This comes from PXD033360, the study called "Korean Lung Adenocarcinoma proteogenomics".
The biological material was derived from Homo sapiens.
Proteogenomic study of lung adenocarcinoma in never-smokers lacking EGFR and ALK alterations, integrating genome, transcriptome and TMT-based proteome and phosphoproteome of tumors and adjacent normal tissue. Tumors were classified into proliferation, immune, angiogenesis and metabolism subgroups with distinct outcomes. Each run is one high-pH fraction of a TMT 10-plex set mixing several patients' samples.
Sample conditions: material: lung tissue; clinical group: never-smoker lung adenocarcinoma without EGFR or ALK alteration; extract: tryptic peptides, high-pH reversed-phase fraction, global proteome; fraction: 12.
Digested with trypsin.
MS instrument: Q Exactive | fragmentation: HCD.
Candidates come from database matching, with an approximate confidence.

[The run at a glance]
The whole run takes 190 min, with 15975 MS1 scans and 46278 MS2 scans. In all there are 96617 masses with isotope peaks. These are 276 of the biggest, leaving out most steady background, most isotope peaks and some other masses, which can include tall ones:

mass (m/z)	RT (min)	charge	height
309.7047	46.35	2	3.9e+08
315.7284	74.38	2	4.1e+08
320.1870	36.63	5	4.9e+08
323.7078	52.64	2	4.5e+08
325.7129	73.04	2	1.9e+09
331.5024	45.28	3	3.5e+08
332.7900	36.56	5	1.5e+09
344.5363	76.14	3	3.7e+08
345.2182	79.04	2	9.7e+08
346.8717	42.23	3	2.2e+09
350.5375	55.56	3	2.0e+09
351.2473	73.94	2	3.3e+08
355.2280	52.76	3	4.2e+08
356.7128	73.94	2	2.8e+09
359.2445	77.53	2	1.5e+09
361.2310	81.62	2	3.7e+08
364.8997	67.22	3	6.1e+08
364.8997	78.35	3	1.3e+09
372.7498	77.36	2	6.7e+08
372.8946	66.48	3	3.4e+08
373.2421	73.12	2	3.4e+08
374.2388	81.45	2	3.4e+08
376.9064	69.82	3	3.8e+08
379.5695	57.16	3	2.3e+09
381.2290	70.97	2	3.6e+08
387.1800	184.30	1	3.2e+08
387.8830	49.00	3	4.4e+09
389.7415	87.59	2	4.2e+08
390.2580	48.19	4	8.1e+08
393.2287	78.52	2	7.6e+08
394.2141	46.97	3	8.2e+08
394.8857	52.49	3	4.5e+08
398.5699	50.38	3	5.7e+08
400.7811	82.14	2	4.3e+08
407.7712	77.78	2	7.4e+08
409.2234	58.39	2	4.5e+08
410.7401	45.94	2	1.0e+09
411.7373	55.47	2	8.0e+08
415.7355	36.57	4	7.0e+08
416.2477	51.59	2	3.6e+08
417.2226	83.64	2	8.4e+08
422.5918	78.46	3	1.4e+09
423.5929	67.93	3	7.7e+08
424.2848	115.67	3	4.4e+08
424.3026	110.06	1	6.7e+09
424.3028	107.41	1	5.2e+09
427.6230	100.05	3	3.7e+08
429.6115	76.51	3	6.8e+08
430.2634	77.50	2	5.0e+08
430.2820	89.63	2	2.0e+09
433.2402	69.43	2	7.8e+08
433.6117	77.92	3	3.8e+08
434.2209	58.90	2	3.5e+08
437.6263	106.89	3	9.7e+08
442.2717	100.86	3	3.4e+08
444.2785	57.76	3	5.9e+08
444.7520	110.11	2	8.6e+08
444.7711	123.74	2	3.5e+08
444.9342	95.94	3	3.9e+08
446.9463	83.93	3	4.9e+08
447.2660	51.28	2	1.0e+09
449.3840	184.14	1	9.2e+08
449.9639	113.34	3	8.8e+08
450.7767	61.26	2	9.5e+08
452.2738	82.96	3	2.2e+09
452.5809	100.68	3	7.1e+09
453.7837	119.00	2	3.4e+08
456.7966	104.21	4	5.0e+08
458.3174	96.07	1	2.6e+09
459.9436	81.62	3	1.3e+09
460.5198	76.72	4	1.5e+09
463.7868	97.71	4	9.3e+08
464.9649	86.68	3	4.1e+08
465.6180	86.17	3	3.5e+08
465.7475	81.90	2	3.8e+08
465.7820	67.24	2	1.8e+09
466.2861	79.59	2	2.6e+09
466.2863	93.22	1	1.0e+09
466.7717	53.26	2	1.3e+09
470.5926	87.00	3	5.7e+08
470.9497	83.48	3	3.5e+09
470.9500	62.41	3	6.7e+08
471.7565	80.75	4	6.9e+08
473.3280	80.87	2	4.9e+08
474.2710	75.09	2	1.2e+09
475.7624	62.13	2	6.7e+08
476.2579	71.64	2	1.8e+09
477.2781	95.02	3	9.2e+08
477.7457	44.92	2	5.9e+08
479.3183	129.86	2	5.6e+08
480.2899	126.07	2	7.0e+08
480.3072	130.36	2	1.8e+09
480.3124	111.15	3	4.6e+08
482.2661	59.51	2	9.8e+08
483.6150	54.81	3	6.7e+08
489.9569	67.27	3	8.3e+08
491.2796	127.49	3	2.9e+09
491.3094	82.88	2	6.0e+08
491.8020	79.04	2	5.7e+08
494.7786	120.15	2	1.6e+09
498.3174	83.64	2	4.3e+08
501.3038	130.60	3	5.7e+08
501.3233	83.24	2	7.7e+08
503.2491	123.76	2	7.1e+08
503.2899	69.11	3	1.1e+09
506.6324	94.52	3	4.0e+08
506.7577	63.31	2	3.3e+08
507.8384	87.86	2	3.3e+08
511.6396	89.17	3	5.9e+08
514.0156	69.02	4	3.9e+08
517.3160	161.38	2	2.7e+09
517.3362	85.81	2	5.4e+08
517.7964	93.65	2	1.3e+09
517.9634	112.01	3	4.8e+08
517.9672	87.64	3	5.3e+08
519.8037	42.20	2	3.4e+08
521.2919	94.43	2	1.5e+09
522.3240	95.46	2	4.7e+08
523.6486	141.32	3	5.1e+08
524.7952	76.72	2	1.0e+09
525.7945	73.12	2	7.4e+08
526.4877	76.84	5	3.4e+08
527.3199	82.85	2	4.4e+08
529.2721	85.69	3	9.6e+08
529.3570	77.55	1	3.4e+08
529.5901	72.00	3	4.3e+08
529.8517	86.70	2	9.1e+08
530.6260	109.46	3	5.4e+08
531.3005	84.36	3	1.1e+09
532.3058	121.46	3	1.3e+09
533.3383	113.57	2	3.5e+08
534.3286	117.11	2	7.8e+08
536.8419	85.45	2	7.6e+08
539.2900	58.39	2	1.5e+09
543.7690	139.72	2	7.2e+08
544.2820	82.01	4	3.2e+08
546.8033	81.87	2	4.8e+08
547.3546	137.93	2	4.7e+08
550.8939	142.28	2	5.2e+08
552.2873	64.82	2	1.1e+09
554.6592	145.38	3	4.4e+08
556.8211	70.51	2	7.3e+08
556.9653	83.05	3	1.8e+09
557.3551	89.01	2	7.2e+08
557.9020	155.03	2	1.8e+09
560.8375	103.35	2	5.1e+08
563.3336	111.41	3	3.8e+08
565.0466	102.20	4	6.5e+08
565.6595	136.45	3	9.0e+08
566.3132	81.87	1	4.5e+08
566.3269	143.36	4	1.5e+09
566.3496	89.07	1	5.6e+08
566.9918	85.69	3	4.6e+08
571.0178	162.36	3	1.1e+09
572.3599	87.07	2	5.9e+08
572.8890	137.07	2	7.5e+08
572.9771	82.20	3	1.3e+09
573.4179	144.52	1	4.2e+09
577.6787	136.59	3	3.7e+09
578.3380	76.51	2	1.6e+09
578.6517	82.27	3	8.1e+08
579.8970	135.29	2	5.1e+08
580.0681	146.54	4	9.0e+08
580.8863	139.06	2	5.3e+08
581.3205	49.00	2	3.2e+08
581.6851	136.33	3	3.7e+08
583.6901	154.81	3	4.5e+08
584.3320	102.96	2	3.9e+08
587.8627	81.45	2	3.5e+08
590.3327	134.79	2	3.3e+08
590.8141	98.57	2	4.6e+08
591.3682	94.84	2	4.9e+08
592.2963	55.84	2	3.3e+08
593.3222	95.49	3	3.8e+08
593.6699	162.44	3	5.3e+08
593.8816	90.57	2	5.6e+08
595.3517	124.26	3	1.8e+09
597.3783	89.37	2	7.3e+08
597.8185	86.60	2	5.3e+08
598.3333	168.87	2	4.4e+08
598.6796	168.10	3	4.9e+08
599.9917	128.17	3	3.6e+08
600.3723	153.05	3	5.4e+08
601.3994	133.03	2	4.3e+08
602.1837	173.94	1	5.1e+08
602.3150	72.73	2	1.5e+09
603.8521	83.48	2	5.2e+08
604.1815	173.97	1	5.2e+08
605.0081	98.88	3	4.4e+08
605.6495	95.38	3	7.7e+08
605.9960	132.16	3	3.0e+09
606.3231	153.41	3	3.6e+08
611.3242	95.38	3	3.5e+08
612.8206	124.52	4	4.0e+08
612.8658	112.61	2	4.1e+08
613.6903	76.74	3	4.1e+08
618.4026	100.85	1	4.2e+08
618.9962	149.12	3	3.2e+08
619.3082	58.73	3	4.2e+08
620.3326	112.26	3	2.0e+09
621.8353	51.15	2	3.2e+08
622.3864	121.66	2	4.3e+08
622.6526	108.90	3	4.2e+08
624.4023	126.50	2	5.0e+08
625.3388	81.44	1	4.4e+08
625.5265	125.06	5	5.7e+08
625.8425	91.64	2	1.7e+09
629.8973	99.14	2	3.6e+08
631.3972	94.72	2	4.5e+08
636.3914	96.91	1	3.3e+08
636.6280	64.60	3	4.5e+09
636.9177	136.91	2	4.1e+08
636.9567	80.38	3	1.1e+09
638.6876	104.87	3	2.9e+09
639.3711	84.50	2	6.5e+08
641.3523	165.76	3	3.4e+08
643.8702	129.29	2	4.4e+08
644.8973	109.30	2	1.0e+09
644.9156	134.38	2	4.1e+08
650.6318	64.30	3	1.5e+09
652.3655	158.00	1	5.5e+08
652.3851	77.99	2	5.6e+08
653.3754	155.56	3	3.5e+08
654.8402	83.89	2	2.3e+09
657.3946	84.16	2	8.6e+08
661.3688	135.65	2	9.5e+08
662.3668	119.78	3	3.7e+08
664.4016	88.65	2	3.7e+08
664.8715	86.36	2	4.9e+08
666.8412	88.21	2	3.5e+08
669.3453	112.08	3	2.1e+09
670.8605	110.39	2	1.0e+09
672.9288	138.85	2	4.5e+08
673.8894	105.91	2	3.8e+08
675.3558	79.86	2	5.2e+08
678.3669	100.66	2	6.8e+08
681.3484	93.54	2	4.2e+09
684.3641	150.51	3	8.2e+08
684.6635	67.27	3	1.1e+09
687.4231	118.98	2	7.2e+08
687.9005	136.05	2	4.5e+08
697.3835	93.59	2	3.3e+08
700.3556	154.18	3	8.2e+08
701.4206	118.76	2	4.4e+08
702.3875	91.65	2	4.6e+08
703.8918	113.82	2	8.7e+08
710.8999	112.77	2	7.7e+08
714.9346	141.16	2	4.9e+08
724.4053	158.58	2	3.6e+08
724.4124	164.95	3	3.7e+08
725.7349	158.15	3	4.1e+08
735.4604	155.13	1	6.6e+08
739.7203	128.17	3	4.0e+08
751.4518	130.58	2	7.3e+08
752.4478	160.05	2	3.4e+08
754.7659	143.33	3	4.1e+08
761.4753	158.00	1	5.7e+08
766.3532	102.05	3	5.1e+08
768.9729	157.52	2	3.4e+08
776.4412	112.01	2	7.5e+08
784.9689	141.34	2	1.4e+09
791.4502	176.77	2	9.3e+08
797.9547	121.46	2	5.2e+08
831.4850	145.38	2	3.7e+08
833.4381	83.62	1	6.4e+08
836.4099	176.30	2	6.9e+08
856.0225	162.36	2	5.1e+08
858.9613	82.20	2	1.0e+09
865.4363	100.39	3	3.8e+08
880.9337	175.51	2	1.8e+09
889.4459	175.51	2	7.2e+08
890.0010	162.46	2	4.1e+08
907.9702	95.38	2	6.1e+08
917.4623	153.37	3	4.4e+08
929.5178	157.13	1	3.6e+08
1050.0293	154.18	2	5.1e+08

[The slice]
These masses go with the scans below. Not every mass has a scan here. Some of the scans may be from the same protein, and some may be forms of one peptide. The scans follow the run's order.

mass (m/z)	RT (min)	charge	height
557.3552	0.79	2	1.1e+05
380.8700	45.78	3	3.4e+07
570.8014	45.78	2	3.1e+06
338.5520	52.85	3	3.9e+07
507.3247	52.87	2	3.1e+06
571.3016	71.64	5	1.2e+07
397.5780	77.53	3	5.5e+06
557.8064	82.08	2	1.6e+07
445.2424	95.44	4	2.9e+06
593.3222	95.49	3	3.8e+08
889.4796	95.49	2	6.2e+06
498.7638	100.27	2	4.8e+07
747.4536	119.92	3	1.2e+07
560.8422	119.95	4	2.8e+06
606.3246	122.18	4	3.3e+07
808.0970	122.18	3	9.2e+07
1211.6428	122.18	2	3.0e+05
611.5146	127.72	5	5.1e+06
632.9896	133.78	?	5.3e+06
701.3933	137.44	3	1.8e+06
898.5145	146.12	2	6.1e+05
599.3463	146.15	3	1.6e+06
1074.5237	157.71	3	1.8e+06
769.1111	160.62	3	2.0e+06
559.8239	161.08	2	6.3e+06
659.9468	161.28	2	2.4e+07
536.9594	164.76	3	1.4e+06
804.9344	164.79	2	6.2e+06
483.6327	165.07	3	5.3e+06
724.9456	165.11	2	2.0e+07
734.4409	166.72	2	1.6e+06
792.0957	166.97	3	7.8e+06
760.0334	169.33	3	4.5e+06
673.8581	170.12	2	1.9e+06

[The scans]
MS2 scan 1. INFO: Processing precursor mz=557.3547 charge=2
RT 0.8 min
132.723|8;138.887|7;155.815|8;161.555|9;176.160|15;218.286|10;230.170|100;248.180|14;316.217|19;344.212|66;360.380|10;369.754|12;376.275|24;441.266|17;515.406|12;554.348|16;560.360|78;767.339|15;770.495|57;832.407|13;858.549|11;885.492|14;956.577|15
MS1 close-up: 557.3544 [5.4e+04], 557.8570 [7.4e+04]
Sequence: unknown

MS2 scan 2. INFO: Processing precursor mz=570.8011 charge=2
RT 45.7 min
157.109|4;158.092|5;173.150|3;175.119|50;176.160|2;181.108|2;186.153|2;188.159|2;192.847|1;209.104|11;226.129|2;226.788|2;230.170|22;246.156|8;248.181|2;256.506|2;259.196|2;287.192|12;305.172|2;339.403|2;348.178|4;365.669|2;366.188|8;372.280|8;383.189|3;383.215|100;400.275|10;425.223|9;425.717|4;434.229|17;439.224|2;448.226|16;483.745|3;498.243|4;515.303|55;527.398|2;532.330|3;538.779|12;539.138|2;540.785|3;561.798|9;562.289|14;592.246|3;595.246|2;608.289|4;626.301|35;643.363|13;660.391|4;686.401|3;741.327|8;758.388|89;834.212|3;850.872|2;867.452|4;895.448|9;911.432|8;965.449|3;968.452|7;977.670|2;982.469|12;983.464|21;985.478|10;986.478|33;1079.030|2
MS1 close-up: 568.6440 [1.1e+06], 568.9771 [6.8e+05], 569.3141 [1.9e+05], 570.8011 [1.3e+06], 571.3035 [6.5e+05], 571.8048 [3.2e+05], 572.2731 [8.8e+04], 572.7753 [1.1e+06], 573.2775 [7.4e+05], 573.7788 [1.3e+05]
Sequence: [TMT6plex]-GLDQDHAR, confident, 99%
From: Tight junction protein 2 (TJP2, Q9UDY2)
Annotation:
* 383.215 = y3
* 758.388 = b5
* 515.303 = b3
* 175.119 = y1
* 626.301 = y5
* 230.170 = tag ion
* 448.226 = b6++
* 562.289 = precursor-NH3++
* 643.363 = b4
* 287.192 = b1
* 209.104 = int. HA
* 400.275 = b2
* 561.798 = precursor-H2O++
* 895.448 = b6
* 372.280 = a2
* 246.156 = y2
* 741.327 = y6
* 366.188 = y3-NH3
* 158.092 = y1-NH3
* 608.289 = y5-H2O
* 867.452 = a6
* 157.109 = y1-H2O
* 498.243 = y4
* 483.745 = b7++
* 259.196 = a1
* 439.224 = b6-H2O++
* 181.108 = int. HA-CO

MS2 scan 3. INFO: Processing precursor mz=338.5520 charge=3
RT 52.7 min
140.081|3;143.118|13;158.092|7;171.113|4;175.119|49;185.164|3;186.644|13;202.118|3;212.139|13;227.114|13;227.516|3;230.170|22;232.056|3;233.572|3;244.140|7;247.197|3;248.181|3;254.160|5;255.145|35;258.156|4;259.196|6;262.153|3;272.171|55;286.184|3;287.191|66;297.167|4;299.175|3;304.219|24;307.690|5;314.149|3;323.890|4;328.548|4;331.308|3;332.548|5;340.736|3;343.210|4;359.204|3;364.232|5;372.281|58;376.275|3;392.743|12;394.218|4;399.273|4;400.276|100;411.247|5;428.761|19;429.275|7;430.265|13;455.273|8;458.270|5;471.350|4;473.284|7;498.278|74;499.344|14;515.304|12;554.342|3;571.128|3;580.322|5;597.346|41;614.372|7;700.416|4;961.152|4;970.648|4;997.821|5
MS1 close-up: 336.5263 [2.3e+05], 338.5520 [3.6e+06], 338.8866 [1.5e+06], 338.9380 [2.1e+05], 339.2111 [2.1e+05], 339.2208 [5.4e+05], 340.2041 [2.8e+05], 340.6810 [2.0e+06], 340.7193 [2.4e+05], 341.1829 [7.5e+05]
Sequence: [TMT6plex]-GIVSRPR, confident, 98%
From: Uridine 5'-monophosphate synthase (UMPS, P11172)
Annotation:
* 400.276 = b2
* 498.278 = y4-NH3
* 287.191 = b1
* 372.281 = a2
* 272.171 = y2
* 175.119 = y1
* 597.346 = y5-NH3
* 255.145 = y2-NH3
* 230.170 = tag ion
* 499.344 = b3
* 515.304 = y4
* 614.372 = y5
* 158.092 = y1-NH3
* 244.140 = int. SR
* 259.196 = a1
* 254.160 = y2-H2O
* 411.247 = y3-NH3
* 332.548 = precursor-H2O+++
* 307.690 = y5++
* 364.232 = y6++
* 471.350 = a3
* 258.156 = y4++
* 343.210 = int. VSR
* 299.175 = y5-NH3++

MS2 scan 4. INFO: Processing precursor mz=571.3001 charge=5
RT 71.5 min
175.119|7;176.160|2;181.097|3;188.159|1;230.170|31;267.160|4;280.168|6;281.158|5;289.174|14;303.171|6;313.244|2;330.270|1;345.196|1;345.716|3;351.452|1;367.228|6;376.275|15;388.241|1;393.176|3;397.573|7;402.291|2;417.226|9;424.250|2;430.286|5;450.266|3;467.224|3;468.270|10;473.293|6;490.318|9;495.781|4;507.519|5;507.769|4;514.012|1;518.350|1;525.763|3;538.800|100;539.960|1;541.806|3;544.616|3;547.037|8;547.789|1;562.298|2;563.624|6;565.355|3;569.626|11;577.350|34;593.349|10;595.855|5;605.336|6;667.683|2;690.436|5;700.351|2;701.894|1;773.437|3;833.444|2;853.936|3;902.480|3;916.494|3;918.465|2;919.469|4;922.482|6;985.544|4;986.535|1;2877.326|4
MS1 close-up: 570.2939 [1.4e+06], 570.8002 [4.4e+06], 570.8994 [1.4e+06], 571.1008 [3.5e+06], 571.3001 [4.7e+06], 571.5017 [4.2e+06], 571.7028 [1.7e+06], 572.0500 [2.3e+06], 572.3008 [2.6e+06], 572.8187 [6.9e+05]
Sequence: [TMT6plex]-HTHIDK[TMT6plex]PDC[Carbamidomethyl]SGPPM[Oxidation]DISNK[TMT6plex], confident, 99%
From: Transmembrane 9 superfamily member 2 (TM9SF2, Q99805)
Annotation:
* 577.350 = y3
* 230.170 = tag ion
* 376.275 = y1
* 569.626 = b11+++
* 490.318 = y2
* 417.226 = b5++
* 397.573 = b6+++
* 473.293 = y2-NH3
* 605.336 = b3
* 303.171 = b3++
* 367.228 = b1
* 595.855 = b6++
* 690.436 = y4
* 985.544 = y7-CH4SO
* 345.716 = y4++
* 450.266 = b2-H2O
* 467.224 = int. THID
* 853.936 = b11++
* 833.444 = b5
* 701.894 = b8++

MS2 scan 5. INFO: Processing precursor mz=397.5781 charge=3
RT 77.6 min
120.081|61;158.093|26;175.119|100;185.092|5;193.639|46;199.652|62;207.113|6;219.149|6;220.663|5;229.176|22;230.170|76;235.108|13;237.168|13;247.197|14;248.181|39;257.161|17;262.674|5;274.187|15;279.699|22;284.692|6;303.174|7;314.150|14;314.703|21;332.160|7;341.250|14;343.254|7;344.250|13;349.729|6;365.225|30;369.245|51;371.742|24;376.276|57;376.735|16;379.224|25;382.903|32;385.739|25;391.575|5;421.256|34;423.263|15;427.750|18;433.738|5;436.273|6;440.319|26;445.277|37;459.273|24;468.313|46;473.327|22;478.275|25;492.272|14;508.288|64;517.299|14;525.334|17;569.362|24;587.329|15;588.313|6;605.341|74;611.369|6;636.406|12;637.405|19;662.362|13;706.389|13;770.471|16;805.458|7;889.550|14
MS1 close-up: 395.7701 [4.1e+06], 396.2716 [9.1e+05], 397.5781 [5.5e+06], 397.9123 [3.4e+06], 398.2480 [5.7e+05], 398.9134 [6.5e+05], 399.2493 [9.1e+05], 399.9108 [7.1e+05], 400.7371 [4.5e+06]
Sequence: [TMT6plex]-RVTPSFVR, confident, 99%
From: Unconventional myosin-Vc (MYO5C, Q9NQX4)
Annotation:
* 175.119 = y1
* 230.170 = tag ion
* 605.341 = y5
* 508.288 = y4
* 120.081 = Imm-F
* 468.313 = b2-NH3
* 193.639 = b1++
* 421.256 = y3
* 158.093 = y1-NH3
* 385.739 = b5++
* 569.362 = b3-NH3
* 459.273 = b6++
* 257.161 = y2-NH3
* 376.735 = b5-H2O++
* 770.471 = b5
* 587.329 = y5-H2O
* 274.187 = y2
* 314.150 = int. PSF-H2O
* 706.389 = y6
* 235.108 = int. SF
* 332.160 = int. PSF
* 303.174 = y5++
* 805.458 = y7
* 207.113 = int. SF-CO
* 284.692 = b3-H2O++
* 588.313 = y5-NH3
* 185.092 = int. PS
* 391.575 = precursor-H2O+++

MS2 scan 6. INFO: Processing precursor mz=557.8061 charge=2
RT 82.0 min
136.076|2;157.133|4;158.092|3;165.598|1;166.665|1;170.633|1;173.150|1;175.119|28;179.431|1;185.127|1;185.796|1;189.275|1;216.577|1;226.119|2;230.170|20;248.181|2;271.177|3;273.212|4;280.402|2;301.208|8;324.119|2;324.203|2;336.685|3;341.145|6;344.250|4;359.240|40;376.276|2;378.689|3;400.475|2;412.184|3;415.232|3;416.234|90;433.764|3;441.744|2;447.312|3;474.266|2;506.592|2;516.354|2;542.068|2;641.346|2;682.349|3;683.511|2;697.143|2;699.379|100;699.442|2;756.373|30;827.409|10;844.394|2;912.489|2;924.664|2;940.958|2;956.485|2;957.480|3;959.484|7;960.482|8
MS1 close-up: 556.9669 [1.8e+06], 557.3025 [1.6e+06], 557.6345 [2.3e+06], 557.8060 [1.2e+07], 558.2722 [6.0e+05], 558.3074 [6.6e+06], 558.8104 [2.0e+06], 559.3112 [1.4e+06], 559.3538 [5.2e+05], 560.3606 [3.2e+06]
Sequence: [TMT6plex]-ADPQDALR, confident, 99%
From: Geranylgeranyl transferase type-2 subunit alpha (RABGGTA, Q92696)
Annotation:
* 699.379 = y6
* 416.234 = b2
* 359.240 = y3
* 756.373 = b5
* 175.119 = y1
* 230.170 = tag ion
* 827.409 = b6
* 301.208 = b1
* 341.145 = int. DPQ
* 273.212 = a1
* 157.133 = int. AL-CO
* 412.184 = int. PQDA
* 271.177 = y2-NH3
* 682.349 = y6-NH3
* 158.092 = y1-NH3
* 641.346 = b4
* 474.266 = y4
* 226.119 = int. PQ
* 185.127 = int. AL

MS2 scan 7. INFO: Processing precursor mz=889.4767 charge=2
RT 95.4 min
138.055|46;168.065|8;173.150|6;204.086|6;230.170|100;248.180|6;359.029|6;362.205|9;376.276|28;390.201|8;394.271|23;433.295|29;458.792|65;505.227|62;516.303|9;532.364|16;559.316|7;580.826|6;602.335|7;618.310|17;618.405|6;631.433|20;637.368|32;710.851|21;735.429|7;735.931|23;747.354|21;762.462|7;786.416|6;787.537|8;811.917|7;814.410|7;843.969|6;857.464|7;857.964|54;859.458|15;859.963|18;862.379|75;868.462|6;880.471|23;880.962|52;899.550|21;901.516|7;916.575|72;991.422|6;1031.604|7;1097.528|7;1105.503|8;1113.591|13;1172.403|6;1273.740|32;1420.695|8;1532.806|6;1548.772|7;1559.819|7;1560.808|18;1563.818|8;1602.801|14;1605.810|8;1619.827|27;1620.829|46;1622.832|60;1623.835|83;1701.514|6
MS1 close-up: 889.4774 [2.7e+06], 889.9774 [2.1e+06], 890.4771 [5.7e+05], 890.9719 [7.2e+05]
Sequence: [TMT6plex]-C[Carbamidomethyl]DLEDERVVGK[TMT6plex], confident, 99%
From: Ras-related protein Rap-1b (RAP1B, P61224) (or a close relative)
Annotation:
* 230.170 = tag ion
* 862.379 = b5
* 916.575 = y6
* 458.792 = y6++
* 505.227 = b2
* 880.962 = precursor-NH3++
* 637.368 = y9++
* 1273.740 = y9
* 433.295 = y2
* 376.276 = y1
* 394.271 = y5++
* 880.471 = precursor-H2O++
* 899.550 = y6-NH3
* 747.354 = b4
* 631.433 = y4
* 618.310 = b3
* 532.364 = y3
* 516.303 = y7++
* 362.205 = a1
* 787.537 = y5
* 390.201 = b1
* 1031.604 = y7
* 991.422 = b6
* 580.826 = y8++

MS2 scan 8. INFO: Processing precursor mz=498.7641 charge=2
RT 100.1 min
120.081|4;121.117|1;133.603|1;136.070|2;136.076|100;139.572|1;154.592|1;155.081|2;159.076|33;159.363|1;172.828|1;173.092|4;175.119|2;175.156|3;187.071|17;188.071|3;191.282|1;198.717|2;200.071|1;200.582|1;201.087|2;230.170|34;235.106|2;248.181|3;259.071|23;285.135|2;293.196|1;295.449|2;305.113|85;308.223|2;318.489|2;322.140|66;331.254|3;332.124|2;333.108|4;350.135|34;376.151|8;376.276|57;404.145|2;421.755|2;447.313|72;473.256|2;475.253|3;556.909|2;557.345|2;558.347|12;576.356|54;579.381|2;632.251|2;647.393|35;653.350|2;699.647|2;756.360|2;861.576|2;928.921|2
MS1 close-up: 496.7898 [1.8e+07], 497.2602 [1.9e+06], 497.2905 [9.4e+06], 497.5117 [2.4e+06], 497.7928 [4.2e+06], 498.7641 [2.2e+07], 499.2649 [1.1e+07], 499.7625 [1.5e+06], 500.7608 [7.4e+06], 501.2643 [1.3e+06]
Sequence: no reliable match

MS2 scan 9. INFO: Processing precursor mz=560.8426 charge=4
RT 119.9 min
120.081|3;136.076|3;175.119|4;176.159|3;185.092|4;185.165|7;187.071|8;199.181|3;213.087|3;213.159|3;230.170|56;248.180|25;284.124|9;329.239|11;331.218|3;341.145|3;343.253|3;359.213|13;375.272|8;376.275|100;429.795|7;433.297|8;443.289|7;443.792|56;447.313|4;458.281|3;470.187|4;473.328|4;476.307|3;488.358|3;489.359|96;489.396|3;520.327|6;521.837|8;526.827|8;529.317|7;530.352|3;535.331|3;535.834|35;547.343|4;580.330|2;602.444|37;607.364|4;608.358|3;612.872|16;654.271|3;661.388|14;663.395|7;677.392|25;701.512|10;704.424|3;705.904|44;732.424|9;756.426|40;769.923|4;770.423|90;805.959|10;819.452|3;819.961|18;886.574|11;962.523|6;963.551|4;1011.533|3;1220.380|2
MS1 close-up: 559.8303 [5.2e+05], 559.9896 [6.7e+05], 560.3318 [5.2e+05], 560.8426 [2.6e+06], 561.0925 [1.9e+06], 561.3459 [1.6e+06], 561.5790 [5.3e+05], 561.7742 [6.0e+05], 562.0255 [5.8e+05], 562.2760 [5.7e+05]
Sequence: [TMT6plex]-EVAK[TMT6plex]PSPGEGEVLLK[TMT6plex], confident, 99%
From: Quinone oxidoreductase PIG3 (TP53I3, Q53FA7)
Annotation:
* 376.275 = y1
* 489.359 = y2
* 770.423 = b11++
* 230.170 = tag ion
* 443.792 = b4++
* 705.904 = b10++
* 602.444 = y3
* 535.834 = b6++
* 677.392 = b9++
* 819.961 = b12++
* 612.872 = b8++
* 359.213 = b1
* 886.574 = b4
* 701.512 = y4
* 284.124 = int. PGE
* 526.827 = b6-H2O++
* 187.071 = int. GE
* 529.317 = b3
* 185.165 = int. VL-CO
* 185.092 = int. PS
* 470.187 = int. PGEGE
* 341.145 = int. PGEG
* 458.281 = b2
* 331.218 = a1
* 213.159 = int. VL

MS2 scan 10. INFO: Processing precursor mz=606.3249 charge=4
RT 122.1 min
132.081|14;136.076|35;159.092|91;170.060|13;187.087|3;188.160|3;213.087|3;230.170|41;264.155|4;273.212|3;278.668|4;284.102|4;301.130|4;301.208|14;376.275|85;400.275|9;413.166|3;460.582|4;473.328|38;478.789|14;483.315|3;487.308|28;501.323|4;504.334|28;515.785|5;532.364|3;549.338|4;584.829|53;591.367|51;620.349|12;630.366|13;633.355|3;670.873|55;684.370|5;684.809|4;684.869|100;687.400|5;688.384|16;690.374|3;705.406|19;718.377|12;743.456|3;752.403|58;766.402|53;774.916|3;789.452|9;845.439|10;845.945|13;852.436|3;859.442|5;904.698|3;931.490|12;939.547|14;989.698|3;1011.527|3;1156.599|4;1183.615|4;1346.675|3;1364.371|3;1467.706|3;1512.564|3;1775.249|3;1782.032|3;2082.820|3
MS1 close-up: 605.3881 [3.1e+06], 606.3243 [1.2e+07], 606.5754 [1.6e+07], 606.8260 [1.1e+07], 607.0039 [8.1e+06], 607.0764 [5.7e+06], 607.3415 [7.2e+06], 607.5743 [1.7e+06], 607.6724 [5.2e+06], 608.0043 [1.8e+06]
Sequence: [TMT6plex]-AVTELGRPDAEYWNSQK[TMT6plex], confident, 99%
From: HLA class II histocompatibility antigen, DR beta 5 chain (HLA-DRB5, Q30154) (or a close relative)
Annotation:
* 684.869 = b11++
* 159.092 = Imm-W
* 376.275 = y1
* 584.829 = b9++
* 766.402 = b12++
* 591.367 = y3
* 230.170 = tag ion
* 473.328 = a3
* 136.076 = Imm-Y
* 487.308 = y2-NH3
* 504.334 = y2
* 705.406 = y4
* 688.384 = y4-NH3
* 478.789 = b7++
* 939.547 = b7-NH3
* 301.208 = b1
* 630.366 = b4
* 620.349 = b10++
* 400.275 = b2
* 859.442 = b13++
* 687.400 = y4-H2O
* 501.323 = b3
* 301.130 = int. WN
* 413.166 = int. PDAE
* 743.456 = b5
* 213.087 = int. PD
* 483.315 = b3-H2O
* 273.212 = a1
Probably mixed in: [TMT6plex]-LGGTC[Carbamidomethyl]VNVGC[Carbamidomethyl]VPK[TMT6plex] [z=3] - b5 718.377, y5 789.452, b7 931.490, b11 1346.675

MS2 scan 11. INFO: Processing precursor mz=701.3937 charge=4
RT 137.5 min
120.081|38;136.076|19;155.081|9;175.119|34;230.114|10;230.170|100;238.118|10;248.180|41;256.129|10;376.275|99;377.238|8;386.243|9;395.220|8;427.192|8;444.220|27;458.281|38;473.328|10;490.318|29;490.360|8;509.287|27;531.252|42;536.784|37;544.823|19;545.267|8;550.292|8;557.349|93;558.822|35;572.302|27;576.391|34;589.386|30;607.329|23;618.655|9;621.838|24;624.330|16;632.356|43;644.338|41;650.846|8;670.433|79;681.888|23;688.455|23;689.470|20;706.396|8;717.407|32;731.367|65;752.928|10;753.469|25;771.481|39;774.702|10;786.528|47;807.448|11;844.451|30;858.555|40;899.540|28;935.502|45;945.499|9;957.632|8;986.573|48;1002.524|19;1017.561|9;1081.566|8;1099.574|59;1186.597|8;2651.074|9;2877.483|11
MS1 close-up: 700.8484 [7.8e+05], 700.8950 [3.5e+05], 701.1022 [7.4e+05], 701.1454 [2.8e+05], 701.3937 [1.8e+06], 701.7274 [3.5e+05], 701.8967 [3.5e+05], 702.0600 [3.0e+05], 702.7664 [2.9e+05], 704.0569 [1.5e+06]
Sequence: [TMT6plex]-RFIQENVFVAANHN[Deamidated]GSPLSIK[TMT6plex] picked at isotope +2, possible, 55% / [TMT6plex]-RFIQENVFVAAN[Deamidated]HNGSPLSIK[TMT6plex] picked at isotope +2, unlikely, 15% / [TMT6plex]-RFIQENVFVAANHNGSPLSIK[TMT6plex] picked at isotope +3, unlikely, 15%
From: Uridine 5'-monophosphate synthase (UMPS, P11172)
Annotation, assuming the first:
* 230.170 = tag ion
* 376.275 = y1
* 786.528 = y5
* 632.356 = b8++
* 120.081 = Imm-F
* 558.822 = b7++
* 576.391 = y3
* 717.407 = b10++
* 509.287 = b6++
* 681.888 = b9++
* 689.470 = y4
* 624.330 = b14+++
* 752.928 = b11++
* 1017.561 = b6

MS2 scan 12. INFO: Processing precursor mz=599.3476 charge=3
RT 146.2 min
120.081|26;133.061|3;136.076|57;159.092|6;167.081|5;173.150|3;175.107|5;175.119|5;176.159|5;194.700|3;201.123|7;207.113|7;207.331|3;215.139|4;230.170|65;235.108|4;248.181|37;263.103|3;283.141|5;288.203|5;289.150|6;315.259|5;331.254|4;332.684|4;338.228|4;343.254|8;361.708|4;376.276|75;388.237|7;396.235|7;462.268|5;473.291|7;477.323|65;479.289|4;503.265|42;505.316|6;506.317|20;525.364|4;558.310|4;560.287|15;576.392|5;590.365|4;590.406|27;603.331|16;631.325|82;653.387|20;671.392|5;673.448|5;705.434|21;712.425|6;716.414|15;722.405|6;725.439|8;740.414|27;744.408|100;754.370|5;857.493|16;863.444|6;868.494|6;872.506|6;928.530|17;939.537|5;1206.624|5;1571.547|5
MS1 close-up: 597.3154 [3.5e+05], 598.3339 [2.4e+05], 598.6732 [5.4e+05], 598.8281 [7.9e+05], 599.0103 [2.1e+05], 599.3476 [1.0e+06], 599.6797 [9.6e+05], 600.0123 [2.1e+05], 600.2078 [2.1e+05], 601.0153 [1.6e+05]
Sequence: [TMT6plex]-SAN[Deamidated]GAILAYDITK[TMT6plex], confident, 99%
From: Ras-related protein Rab-43 (RAB43, Q86YS6)
Annotation:
* 744.408 = b6
* 631.325 = b5
* 376.276 = y1
* 230.170 = tag ion
* 477.323 = y2
* 136.076 = Imm-Y
* 503.265 = b3
* 740.414 = y12++
* 590.406 = y3
* 705.434 = y4
* 928.530 = b8
* 603.331 = a5
* 857.493 = b7
* 560.287 = b4
* 716.414 = a6
* 207.113 = int. AY-CO
* 388.237 = b2
* 868.494 = y5
* 1206.624 = b10
* 939.537 = y6
* 235.108 = int. AY
* 215.139 = int. IT

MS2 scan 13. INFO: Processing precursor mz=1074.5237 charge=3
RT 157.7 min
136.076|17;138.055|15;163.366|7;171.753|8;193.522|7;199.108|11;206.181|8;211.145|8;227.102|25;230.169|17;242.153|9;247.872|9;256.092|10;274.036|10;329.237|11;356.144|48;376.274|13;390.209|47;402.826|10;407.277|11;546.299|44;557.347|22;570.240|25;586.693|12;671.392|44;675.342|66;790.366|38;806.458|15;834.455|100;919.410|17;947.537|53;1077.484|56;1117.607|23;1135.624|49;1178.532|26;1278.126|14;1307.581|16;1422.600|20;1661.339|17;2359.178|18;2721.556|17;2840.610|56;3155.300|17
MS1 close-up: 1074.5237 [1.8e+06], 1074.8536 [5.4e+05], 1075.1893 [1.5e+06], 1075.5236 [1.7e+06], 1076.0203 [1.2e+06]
Sequence: [TMT6plex]-VLDNYLTSPLPEEVDETSAEDEGVSQR, confident, 99%
From: Chloride intracellular channel protein 1 (CLIC1, O00299)
Annotation:
* 834.455 = b5
* 675.342 = y6
* 1077.484 = y10
* 947.537 = b6
* 1135.624 = b8
* 356.144 = int. PEE
* 390.209 = y3
* 546.299 = y5
* 671.392 = b4
* 790.366 = y7
* 1178.532 = y11
* 570.240 = int. PEEVD
* 227.102 = int. PE
* 1117.607 = b8-H2O
* 557.347 = b3
* 1422.600 = y13
* 136.076 = Imm-Y
* 919.410 = y8
* 230.169 = tag ion
* 1307.581 = y12
* 806.458 = a5
* 329.237 = b1
* 199.108 = int. PE-CO
* 211.145 = int. PL

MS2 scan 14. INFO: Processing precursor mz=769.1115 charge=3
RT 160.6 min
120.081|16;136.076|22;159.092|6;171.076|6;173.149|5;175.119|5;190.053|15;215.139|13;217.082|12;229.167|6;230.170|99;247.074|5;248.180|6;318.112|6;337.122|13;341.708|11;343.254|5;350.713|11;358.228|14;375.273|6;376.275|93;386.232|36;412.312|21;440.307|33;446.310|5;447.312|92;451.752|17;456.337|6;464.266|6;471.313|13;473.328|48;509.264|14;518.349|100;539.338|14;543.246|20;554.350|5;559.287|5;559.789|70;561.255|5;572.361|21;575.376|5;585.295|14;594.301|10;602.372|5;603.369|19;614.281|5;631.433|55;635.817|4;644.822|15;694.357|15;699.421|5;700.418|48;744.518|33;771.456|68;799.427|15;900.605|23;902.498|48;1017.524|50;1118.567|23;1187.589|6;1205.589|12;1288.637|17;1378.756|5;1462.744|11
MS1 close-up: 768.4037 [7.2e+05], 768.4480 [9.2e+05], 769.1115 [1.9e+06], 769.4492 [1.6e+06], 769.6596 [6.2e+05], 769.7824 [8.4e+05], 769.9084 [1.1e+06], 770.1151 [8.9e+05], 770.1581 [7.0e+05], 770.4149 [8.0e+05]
Sequence: [TMT6plex]-QLTQAMDTSTVGVLLAAK[TMT6plex], confident, 99%
From: Protein transport protein Sec31A (SEC31A, O94979)
Annotation:
* 518.349 = y3
* 230.170 = tag ion
* 376.275 = y1
* 447.312 = y2
* 771.456 = b5
* 631.433 = y4
* 1017.524 = b7
* 902.498 = b6
* 700.418 = b4
* 744.518 = y5
* 900.605 = y7
* 1118.567 = b8
* 572.361 = b3
* 1288.637 = b10-H2O
* 358.228 = b1
* 215.139 = int. LT
* 471.313 = b2
* 217.082 = int. DT
* 1462.744 = b12
* 1187.589 = b9-H2O
* 318.112 = int. AMD
* 247.074 = int. MD
* 554.350 = b3-H2O

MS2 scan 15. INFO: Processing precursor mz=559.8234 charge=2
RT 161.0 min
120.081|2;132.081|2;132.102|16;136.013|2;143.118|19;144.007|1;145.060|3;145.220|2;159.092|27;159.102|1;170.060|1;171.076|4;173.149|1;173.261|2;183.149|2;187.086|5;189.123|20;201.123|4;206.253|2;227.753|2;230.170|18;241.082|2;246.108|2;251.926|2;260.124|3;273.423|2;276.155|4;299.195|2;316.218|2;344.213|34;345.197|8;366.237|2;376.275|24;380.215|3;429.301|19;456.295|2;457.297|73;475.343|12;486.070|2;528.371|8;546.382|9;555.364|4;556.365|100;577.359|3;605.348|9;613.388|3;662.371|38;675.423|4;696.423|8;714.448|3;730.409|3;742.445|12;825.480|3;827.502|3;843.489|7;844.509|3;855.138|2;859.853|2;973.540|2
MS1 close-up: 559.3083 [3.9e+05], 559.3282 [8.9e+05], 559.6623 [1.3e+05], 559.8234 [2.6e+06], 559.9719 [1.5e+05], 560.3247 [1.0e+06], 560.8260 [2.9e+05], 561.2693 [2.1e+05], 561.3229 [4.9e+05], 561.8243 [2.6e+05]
Sequence: [TMT6plex]-NLVWTSGI, confident, 99%
From: Eukaryotic translation initiation factor 3 subunit L (EIF3L, Q9Y262)
Annotation:
* 556.365 = b3
* 457.297 = b2
* 344.213 = b1
* 159.092 = Imm-W
* 189.123 = y2
* 429.301 = a2
* 230.170 = tag ion
* 132.102 = y1
* 742.445 = b4
* 528.371 = a3
* 843.489 = b5
* 276.155 = y3
* 145.060 = int. SG
* 825.480 = b5-H2O
* 714.448 = a4
* 316.218 = a1
* 246.108 = int. TSG

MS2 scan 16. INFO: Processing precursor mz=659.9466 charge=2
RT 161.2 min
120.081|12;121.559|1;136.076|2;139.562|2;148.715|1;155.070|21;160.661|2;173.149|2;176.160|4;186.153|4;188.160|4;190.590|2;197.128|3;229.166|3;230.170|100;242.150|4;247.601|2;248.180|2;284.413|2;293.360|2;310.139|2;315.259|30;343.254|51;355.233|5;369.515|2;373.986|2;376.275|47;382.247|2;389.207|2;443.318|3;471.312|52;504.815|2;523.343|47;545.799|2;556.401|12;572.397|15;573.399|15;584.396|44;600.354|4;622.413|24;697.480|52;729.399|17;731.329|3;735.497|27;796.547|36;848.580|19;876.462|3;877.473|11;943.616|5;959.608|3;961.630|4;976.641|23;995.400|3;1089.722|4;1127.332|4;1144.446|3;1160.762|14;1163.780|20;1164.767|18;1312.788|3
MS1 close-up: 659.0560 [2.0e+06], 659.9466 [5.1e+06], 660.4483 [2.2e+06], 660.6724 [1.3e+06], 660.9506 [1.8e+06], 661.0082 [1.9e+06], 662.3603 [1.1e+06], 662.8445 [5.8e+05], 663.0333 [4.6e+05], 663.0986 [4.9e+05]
Sequence: [TMT6plex]-IQLLVFK[TMT6plex], confident, 99%
From: Eukaryotic translation initiation factor 3 subunit L (EIF3L, Q9Y262)
Annotation:
* 230.170 = tag ion
* 697.480 = b4
* 471.312 = b2
* 343.254 = b1
* 376.275 = y1
* 523.343 = y2
* 584.396 = b3
* 796.547 = b5
* 315.259 = a1
* 735.497 = y4
* 622.413 = y3
* 976.641 = y6
* 848.580 = y5
* 120.081 = Imm-F
* 556.401 = a3
* 943.616 = b6
* 355.233 = int. QLL
* 242.150 = int. QL
* 959.608 = y6-NH3
* 443.318 = a2
Probably mixed in: [TMT6plex]-IEQEFLTEALPVK[TMT6plex] [z=3] - y3 572.397, b3 600.354, b4 729.399, b5 876.462

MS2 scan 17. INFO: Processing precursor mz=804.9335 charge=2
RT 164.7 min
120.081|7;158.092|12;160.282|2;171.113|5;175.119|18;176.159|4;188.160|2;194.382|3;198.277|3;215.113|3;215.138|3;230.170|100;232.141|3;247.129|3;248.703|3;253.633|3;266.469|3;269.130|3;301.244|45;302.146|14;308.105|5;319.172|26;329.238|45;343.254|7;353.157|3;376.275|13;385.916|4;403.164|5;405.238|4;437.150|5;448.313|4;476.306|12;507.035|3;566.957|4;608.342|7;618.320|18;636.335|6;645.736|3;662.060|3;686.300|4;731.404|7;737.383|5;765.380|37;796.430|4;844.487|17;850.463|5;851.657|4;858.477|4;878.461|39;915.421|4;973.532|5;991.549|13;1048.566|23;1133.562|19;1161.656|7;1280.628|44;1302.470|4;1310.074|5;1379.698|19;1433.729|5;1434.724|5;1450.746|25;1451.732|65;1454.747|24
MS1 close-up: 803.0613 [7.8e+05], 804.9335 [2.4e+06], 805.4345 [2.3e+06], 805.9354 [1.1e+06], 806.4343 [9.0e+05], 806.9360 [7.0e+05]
Sequence: [TMT6plex]-VFC[Carbamidomethyl]ELLGLESGR, confident, 99%
From: Unconventional myosin-Vc (MYO5C, Q9NQX4)
Annotation:
* 230.170 = tag ion
* 301.244 = a1
* 329.238 = b1
* 1280.628 = y11
* 878.461 = b5
* 765.380 = b4
* 319.172 = y3
* 1048.566 = b7
* 1133.562 = y10
* 618.320 = y6
* 175.119 = y1
* 844.487 = y8
* 302.146 = y3-NH3
* 991.549 = b6
* 476.306 = b2
* 158.092 = y1-NH3
* 120.081 = Imm-F
* 1161.656 = b8
* 608.342 = a3
* 731.404 = y7
* 636.335 = b3
* 171.113 = int. LG
* 850.463 = a5
* 308.105 = int. FC[Carbamidomethyl]
* 973.532 = y9
* 403.164 = int. C[Carbamidomethyl]EL
* 737.383 = a4
* 437.150 = int. FC[Carbamidomethyl]E
* 796.430 = precursor-NH3++
* 448.313 = a2
* 232.141 = y2
* 215.113 = y2-NH3

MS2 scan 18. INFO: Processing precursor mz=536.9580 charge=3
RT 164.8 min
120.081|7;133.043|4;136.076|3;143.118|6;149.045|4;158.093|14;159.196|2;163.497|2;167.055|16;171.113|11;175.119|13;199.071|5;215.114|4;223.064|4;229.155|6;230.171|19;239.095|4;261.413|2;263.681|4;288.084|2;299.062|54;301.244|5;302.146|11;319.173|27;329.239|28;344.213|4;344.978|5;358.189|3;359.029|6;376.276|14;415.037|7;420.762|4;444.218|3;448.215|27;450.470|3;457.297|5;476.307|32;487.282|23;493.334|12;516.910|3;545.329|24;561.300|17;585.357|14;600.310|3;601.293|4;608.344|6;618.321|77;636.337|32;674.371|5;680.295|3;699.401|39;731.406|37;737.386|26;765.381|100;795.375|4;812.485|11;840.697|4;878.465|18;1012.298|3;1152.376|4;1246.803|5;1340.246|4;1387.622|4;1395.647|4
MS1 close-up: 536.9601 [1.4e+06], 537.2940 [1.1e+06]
Same neutral mass as scan 17, at another charge and at about the same time. Shared peaks include that scan's b2, b3, b4, b5, y1, y3, y6 and y7.
Sequence: [TMT6plex]-VFC[Carbamidomethyl]ELLGLESGR, confident, 99%
From: Unconventional myosin-Vc (MYO5C, Q9NQX4)
Annotation:
* 765.381 = b4
* 618.321 = y6
* 731.406 = y7
* 476.307 = b2
* 636.337 = b3
* 329.239 = b1
* 319.173 = y3
* 448.215 = y4
* 737.386 = a4
* 230.171 = tag ion
* 878.465 = b5
* 561.300 = y5
* 158.093 = y1-NH3
* 175.119 = y1
* 171.113 = int. LG
* 302.146 = y3-NH3
* 120.081 = Imm-F
* 143.118 = int. LG-CO
* 608.344 = a3
* 301.244 = a1
* 601.293 = y6-NH3
* 133.043 = Imm-C(cam)
* 215.114 = y2-NH3
* 600.310 = y6-H2O

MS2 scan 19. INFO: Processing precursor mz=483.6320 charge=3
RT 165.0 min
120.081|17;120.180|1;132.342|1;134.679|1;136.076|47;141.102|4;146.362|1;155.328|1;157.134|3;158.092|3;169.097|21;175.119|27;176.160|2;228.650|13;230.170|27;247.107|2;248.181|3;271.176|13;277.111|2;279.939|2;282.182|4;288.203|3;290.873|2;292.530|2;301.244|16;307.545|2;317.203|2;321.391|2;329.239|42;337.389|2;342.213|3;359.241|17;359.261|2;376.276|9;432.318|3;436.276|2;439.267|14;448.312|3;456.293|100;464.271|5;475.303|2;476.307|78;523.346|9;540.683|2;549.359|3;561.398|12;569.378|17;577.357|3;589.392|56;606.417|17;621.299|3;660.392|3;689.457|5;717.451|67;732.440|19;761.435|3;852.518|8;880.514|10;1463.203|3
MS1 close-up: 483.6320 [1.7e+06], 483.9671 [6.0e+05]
Sequence: [TMT6plex]-VFLQYLPAIR, confident, 99%
From: Guanine nucleotide-binding protein subunit alpha-13 (GNA13, Q14344)
Annotation:
* 456.293 = y4
* 476.307 = b2
* 717.451 = b4
* 589.392 = b3
* 136.076 = Imm-Y
* 329.239 = b1
* 230.170 = tag ion
* 175.119 = y1
* 169.097 = int. PA
* 732.440 = y6
* 120.081 = Imm-F
* 359.241 = y3
* 569.378 = y5
* 301.244 = a1
* 439.267 = y4-NH3
* 228.650 = y4++
* 271.176 = y2-NH3
* 561.398 = a3
* 880.514 = b5
* 852.518 = a5
* 689.457 = a4
* 282.182 = int. LPA
* 141.102 = int. PA-CO
* 448.312 = a2
* 342.213 = y3-NH3
* 288.203 = y2
* 158.092 = y1-NH3

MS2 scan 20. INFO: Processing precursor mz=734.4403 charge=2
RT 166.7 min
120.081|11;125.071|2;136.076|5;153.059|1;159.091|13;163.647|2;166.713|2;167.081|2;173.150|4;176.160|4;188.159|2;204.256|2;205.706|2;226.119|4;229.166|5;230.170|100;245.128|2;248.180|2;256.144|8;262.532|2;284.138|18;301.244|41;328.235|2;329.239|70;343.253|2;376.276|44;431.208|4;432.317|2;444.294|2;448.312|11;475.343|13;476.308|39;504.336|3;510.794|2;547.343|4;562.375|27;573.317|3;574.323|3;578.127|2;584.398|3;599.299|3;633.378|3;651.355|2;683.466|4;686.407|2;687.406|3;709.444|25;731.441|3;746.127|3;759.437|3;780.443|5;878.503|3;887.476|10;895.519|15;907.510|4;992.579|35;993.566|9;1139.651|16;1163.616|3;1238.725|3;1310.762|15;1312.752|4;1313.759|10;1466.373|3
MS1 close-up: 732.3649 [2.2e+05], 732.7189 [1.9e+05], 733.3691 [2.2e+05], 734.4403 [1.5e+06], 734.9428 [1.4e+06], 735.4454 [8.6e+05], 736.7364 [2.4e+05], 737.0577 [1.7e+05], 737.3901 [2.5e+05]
Sequence: [TMT6plex]-VFPWFSVK[TMT6plex], confident, 99%
From: Histone-lysine N-methyltransferase 2A (KMT2A, Q03164)
Annotation:
* 230.170 = tag ion
* 329.239 = b1
* 376.276 = y1
* 301.244 = a1
* 476.308 = b2
* 992.579 = y6
* 562.375 = y3
* 709.444 = y4
* 284.138 = int. PW
* 1139.651 = y7
* 895.519 = y5
* 475.343 = y2
* 159.091 = Imm-W
* 448.312 = a2
* 120.081 = Imm-F
* 256.144 = int. PW-CO
* 431.208 = int. FPW
* 878.503 = y5-NH3
* 759.437 = b4
* 731.441 = a4
* 245.128 = int. FP

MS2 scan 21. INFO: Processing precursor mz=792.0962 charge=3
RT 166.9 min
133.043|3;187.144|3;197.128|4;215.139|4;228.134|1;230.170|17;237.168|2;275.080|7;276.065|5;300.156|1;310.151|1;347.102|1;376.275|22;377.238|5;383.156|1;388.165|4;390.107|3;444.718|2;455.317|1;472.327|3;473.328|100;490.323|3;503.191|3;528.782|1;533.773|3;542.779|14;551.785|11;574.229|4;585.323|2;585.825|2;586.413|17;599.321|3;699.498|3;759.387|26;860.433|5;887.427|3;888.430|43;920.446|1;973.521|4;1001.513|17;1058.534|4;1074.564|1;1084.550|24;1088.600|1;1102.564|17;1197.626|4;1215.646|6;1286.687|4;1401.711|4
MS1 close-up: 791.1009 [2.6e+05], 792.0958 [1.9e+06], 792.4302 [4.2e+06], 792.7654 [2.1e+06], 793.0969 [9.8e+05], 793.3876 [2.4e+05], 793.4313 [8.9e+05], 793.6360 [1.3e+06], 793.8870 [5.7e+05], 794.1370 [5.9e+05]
Sequence: [TMT6plex]-FLDGN[Ammonia-loss]ELTLADC[Carbamidomethyl]NLLPK[TMT6plex], likely, 70% / something unlisted, unlikely, 30%
From: Chloride intracellular channel protein 1 (CLIC1, O00299), if the peptide is right
Annotation:
* 473.328 = y2
* 888.430 = b6
* 759.387 = b5
* 1084.550 = b8-H2O
* 376.275 = y1
* 1001.513 = b7
* 1102.564 = b8
* 586.413 = y3
* 230.170 = tag ion
* 275.080 = int. C[Carbamidomethyl]N
* 1215.646 = b9
* 860.433 = a6
* 377.238 = b1
* 276.065 = int. DC[Carbamidomethyl]
* 215.139 = int. LT
* 1197.626 = b9-H2O
* 388.165 = int. C[Carbamidomethyl]NL
* 197.128 = int. LT-H2O
* 1401.711 = b11
* 1286.687 = b10
* 973.521 = a7
* 390.107 = int. DC[Carbamidomethyl]N
* 187.144 = int. LT-CO
* 699.498 = y4
* 503.191 = int. DC[Carbamidomethyl]NL
* 490.323 = b2
* 133.043 = Imm-C(cam)
* 237.168 = y2++
* 455.317 = y2-H2O
* 1074.564 = a8
* 1088.600 = y7
* 347.102 = int. ADC[Carbamidomethyl]
* 383.156 = int. LDGN[Ammonia-loss]
* 300.156 = int. LAD
* 228.134 = int. NL

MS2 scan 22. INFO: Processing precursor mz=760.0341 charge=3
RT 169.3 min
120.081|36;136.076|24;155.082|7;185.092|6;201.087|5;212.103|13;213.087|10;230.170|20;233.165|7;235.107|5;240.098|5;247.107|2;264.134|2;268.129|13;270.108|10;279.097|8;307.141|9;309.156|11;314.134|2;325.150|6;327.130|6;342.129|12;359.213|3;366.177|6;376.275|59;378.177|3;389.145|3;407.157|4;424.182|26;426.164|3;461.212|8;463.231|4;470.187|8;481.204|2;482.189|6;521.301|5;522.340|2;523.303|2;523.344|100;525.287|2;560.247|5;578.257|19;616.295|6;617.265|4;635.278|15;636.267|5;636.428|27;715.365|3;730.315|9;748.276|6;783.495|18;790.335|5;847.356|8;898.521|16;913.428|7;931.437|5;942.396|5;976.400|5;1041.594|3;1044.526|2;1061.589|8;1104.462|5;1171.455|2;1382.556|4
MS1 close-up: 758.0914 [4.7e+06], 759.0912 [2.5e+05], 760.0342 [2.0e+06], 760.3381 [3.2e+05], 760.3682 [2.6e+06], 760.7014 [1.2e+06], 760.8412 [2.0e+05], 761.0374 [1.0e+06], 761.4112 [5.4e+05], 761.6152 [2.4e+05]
Sequence: [Acetyl]-AGPGPGPGDPDEQYDFLFK[TMT6plex], probable, 90%
From: Ras-related protein Rab-43 (RAB43, Q86YS6)
Annotation:
* 523.344 = y2
* 376.275 = y1
* 120.081 = Imm-F
* 636.428 = y3
* 424.182 = int. PGPGD
* 136.076 = Imm-Y
* 230.170 = tag ion
* 783.495 = y4
* 898.521 = y5
* 268.129 = b3
* 212.103 = int. GPG
* 342.129 = int. PDE
* 309.156 = int. GPGP
* 213.087 = int. DP
* 270.108 = int. PGD
* 307.141 = b4-H2O
* 730.315 = b9-H2O
* 470.187 = int. PDEQ
* 461.212 = b6-H2O
* 279.097 = int. YD
* 1061.589 = y6
* 155.082 = int. GP
* 748.276 = int. PDEQYD
* 327.130 = int. GPGD
* 185.092 = int. DP-CO
* 482.189 = int. PGDPD
* 325.150 = b4
* 942.396 = b11-H2O
* 407.157 = int. QYD
* 463.231 = int. PGPGPG
* 426.164 = int. YDF

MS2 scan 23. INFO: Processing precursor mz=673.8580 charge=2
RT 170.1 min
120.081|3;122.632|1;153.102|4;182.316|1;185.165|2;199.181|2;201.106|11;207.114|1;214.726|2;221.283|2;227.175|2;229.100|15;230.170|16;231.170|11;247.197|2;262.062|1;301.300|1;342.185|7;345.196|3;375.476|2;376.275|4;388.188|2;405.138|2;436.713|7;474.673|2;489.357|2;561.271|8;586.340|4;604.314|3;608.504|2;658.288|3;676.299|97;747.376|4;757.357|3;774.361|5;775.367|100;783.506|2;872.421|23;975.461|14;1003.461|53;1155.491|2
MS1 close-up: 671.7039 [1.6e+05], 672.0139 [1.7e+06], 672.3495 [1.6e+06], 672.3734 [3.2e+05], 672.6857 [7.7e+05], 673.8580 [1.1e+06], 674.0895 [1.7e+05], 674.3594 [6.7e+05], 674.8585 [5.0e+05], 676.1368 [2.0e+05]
Sequence: [TMT6plex]-DTDDVPMILV, confident, 99%
From: Ras-related protein Rap-1b (RAP1B, P61224) (or a close relative)
Annotation:
* 775.367 = b5
* 676.299 = b4
* 1003.461 = b7
* 872.421 = b6
* 230.170 = tag ion
* 229.100 = int. PM
* 975.461 = a7
* 231.170 = y2
* 201.106 = int. PM-CO
* 561.271 = b3
* 342.185 = int. PMI
* 747.376 = a5
* 658.288 = b4-H2O
* 757.357 = b5-H2O
* 345.196 = b1
* 227.175 = int. IL
* 199.181 = int. IL-CO

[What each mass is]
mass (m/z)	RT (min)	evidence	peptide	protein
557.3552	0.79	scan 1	not assigned	-
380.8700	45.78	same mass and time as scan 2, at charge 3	[TMT6plex]-GLDQDHAR	TJP2
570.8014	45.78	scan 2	[TMT6plex]-GLDQDHAR	TJP2
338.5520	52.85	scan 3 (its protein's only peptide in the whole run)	[TMT6plex]-GIVSRPR	UMPS (rests on one peptide)
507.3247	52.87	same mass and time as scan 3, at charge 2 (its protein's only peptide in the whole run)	[TMT6plex]-GIVSRPR	UMPS (rests on one peptide)
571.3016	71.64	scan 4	[TMT6plex]-HTHIDK[TMT6plex]PDC[Carbamidomethyl]SGPPM[Oxidation]DISNK[TMT6plex]	TM9SF2
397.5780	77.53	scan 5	[TMT6plex]-RVTPSFVR	MYO5C
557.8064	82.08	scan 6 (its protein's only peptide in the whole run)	[TMT6plex]-ADPQDALR	RABGGTA (rests on one peptide)
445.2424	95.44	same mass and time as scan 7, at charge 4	[TMT6plex]-C[Carbamidomethyl]DLEDERVVGK[TMT6plex]	RAP1B (or a close relative)
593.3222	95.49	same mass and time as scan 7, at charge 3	[TMT6plex]-C[Carbamidomethyl]DLEDERVVGK[TMT6plex]	RAP1B (or a close relative)
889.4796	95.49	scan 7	[TMT6plex]-C[Carbamidomethyl]DLEDERVVGK[TMT6plex]	RAP1B (or a close relative)
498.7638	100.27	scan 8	not assigned	-
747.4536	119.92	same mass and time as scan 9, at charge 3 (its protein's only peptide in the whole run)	[TMT6plex]-EVAK[TMT6plex]PSPGEGEVLLK[TMT6plex]	TP53I3 (rests on one peptide)
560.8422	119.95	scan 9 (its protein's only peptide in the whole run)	[TMT6plex]-EVAK[TMT6plex]PSPGEGEVLLK[TMT6plex]	TP53I3 (rests on one peptide)
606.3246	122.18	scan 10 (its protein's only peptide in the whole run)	[TMT6plex]-AVTELGRPDAEYWNSQK[TMT6plex]	HLA-DRB5 (or a close relative) (rests on one peptide)
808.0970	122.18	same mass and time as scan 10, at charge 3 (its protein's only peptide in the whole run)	[TMT6plex]-AVTELGRPDAEYWNSQK[TMT6plex]	HLA-DRB5 (or a close relative) (rests on one peptide)
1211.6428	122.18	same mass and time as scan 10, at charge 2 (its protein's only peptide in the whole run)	[TMT6plex]-AVTELGRPDAEYWNSQK[TMT6plex]	HLA-DRB5 (or a close relative) (rests on one peptide)
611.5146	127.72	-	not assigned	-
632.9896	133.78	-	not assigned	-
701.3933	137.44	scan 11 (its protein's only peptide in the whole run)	[TMT6plex]-RFIQENVFVAANHN[Deamidated]GSPLSIK[TMT6plex] picked at isotope +2 (uncertain)	UMPS (rests on one peptide)
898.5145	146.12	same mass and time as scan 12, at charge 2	[TMT6plex]-SAN[Deamidated]GAILAYDITK[TMT6plex]	RAB43
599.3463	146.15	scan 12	[TMT6plex]-SAN[Deamidated]GAILAYDITK[TMT6plex]	RAB43
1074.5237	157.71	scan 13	[TMT6plex]-VLDNYLTSPLPEEVDETSAEDEGVSQR	CLIC1
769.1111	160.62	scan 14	[TMT6plex]-QLTQAMDTSTVGVLLAAK[TMT6plex]	SEC31A
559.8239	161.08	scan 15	[TMT6plex]-NLVWTSGI	EIF3L
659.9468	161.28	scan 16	[TMT6plex]-IQLLVFK[TMT6plex]	EIF3L
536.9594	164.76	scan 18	[TMT6plex]-VFC[Carbamidomethyl]ELLGLESGR	MYO5C
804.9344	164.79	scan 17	[TMT6plex]-VFC[Carbamidomethyl]ELLGLESGR	MYO5C
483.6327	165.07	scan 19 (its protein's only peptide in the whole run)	[TMT6plex]-VFLQYLPAIR	GNA13 (rests on one peptide)
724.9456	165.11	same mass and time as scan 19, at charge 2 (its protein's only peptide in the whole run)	[TMT6plex]-VFLQYLPAIR	GNA13 (rests on one peptide)
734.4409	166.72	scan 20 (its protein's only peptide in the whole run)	[TMT6plex]-VFPWFSVK[TMT6plex]	KMT2A (rests on one peptide)
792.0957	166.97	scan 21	[TMT6plex]-FLDGN[Ammonia-loss]ELTLADC[Carbamidomethyl]NLLPK[TMT6plex] (uncertain)	CLIC1, if the peptide is right
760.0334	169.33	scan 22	[Acetyl]-AGPGPGPGDPDEQYDFLFK[TMT6plex]	RAB43
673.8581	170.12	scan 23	[TMT6plex]-DTDDVPMILV	RAP1B (or a close relative)

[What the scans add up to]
- Scans 3 and 11: 2 peptides of Uridine 5'-monophosphate synthase (UMPS, P11172). These scans cover residues 42-48 and 199-219 of its 480 residues.
- Scans 5, 17 and 18: 2 peptides of Unconventional myosin-Vc (MYO5C, Q9NQX4). These scans cover residues 357-368 and 1682-1689 of its 1742 residues.
- Scans 7 and 23: 2 peptides of Ras-related protein Rap-1b (RAP1B, P61224). These scans cover residues 105-114 and 118-128 of its 184 residues. Each could also come from a close relative.
- Scans 12 and 22: 2 peptides of Ras-related protein Rab-43 (RAB43, Q86YS6). These scans cover residues 2-20 and 90-102 of its 212 residues.
- Scans 15 and 16: 2 peptides of Eukaryotic translation initiation factor 3 subunit L (EIF3L, Q9Y262). These scans cover residues 488-494 and 499-506 of its 564 residues.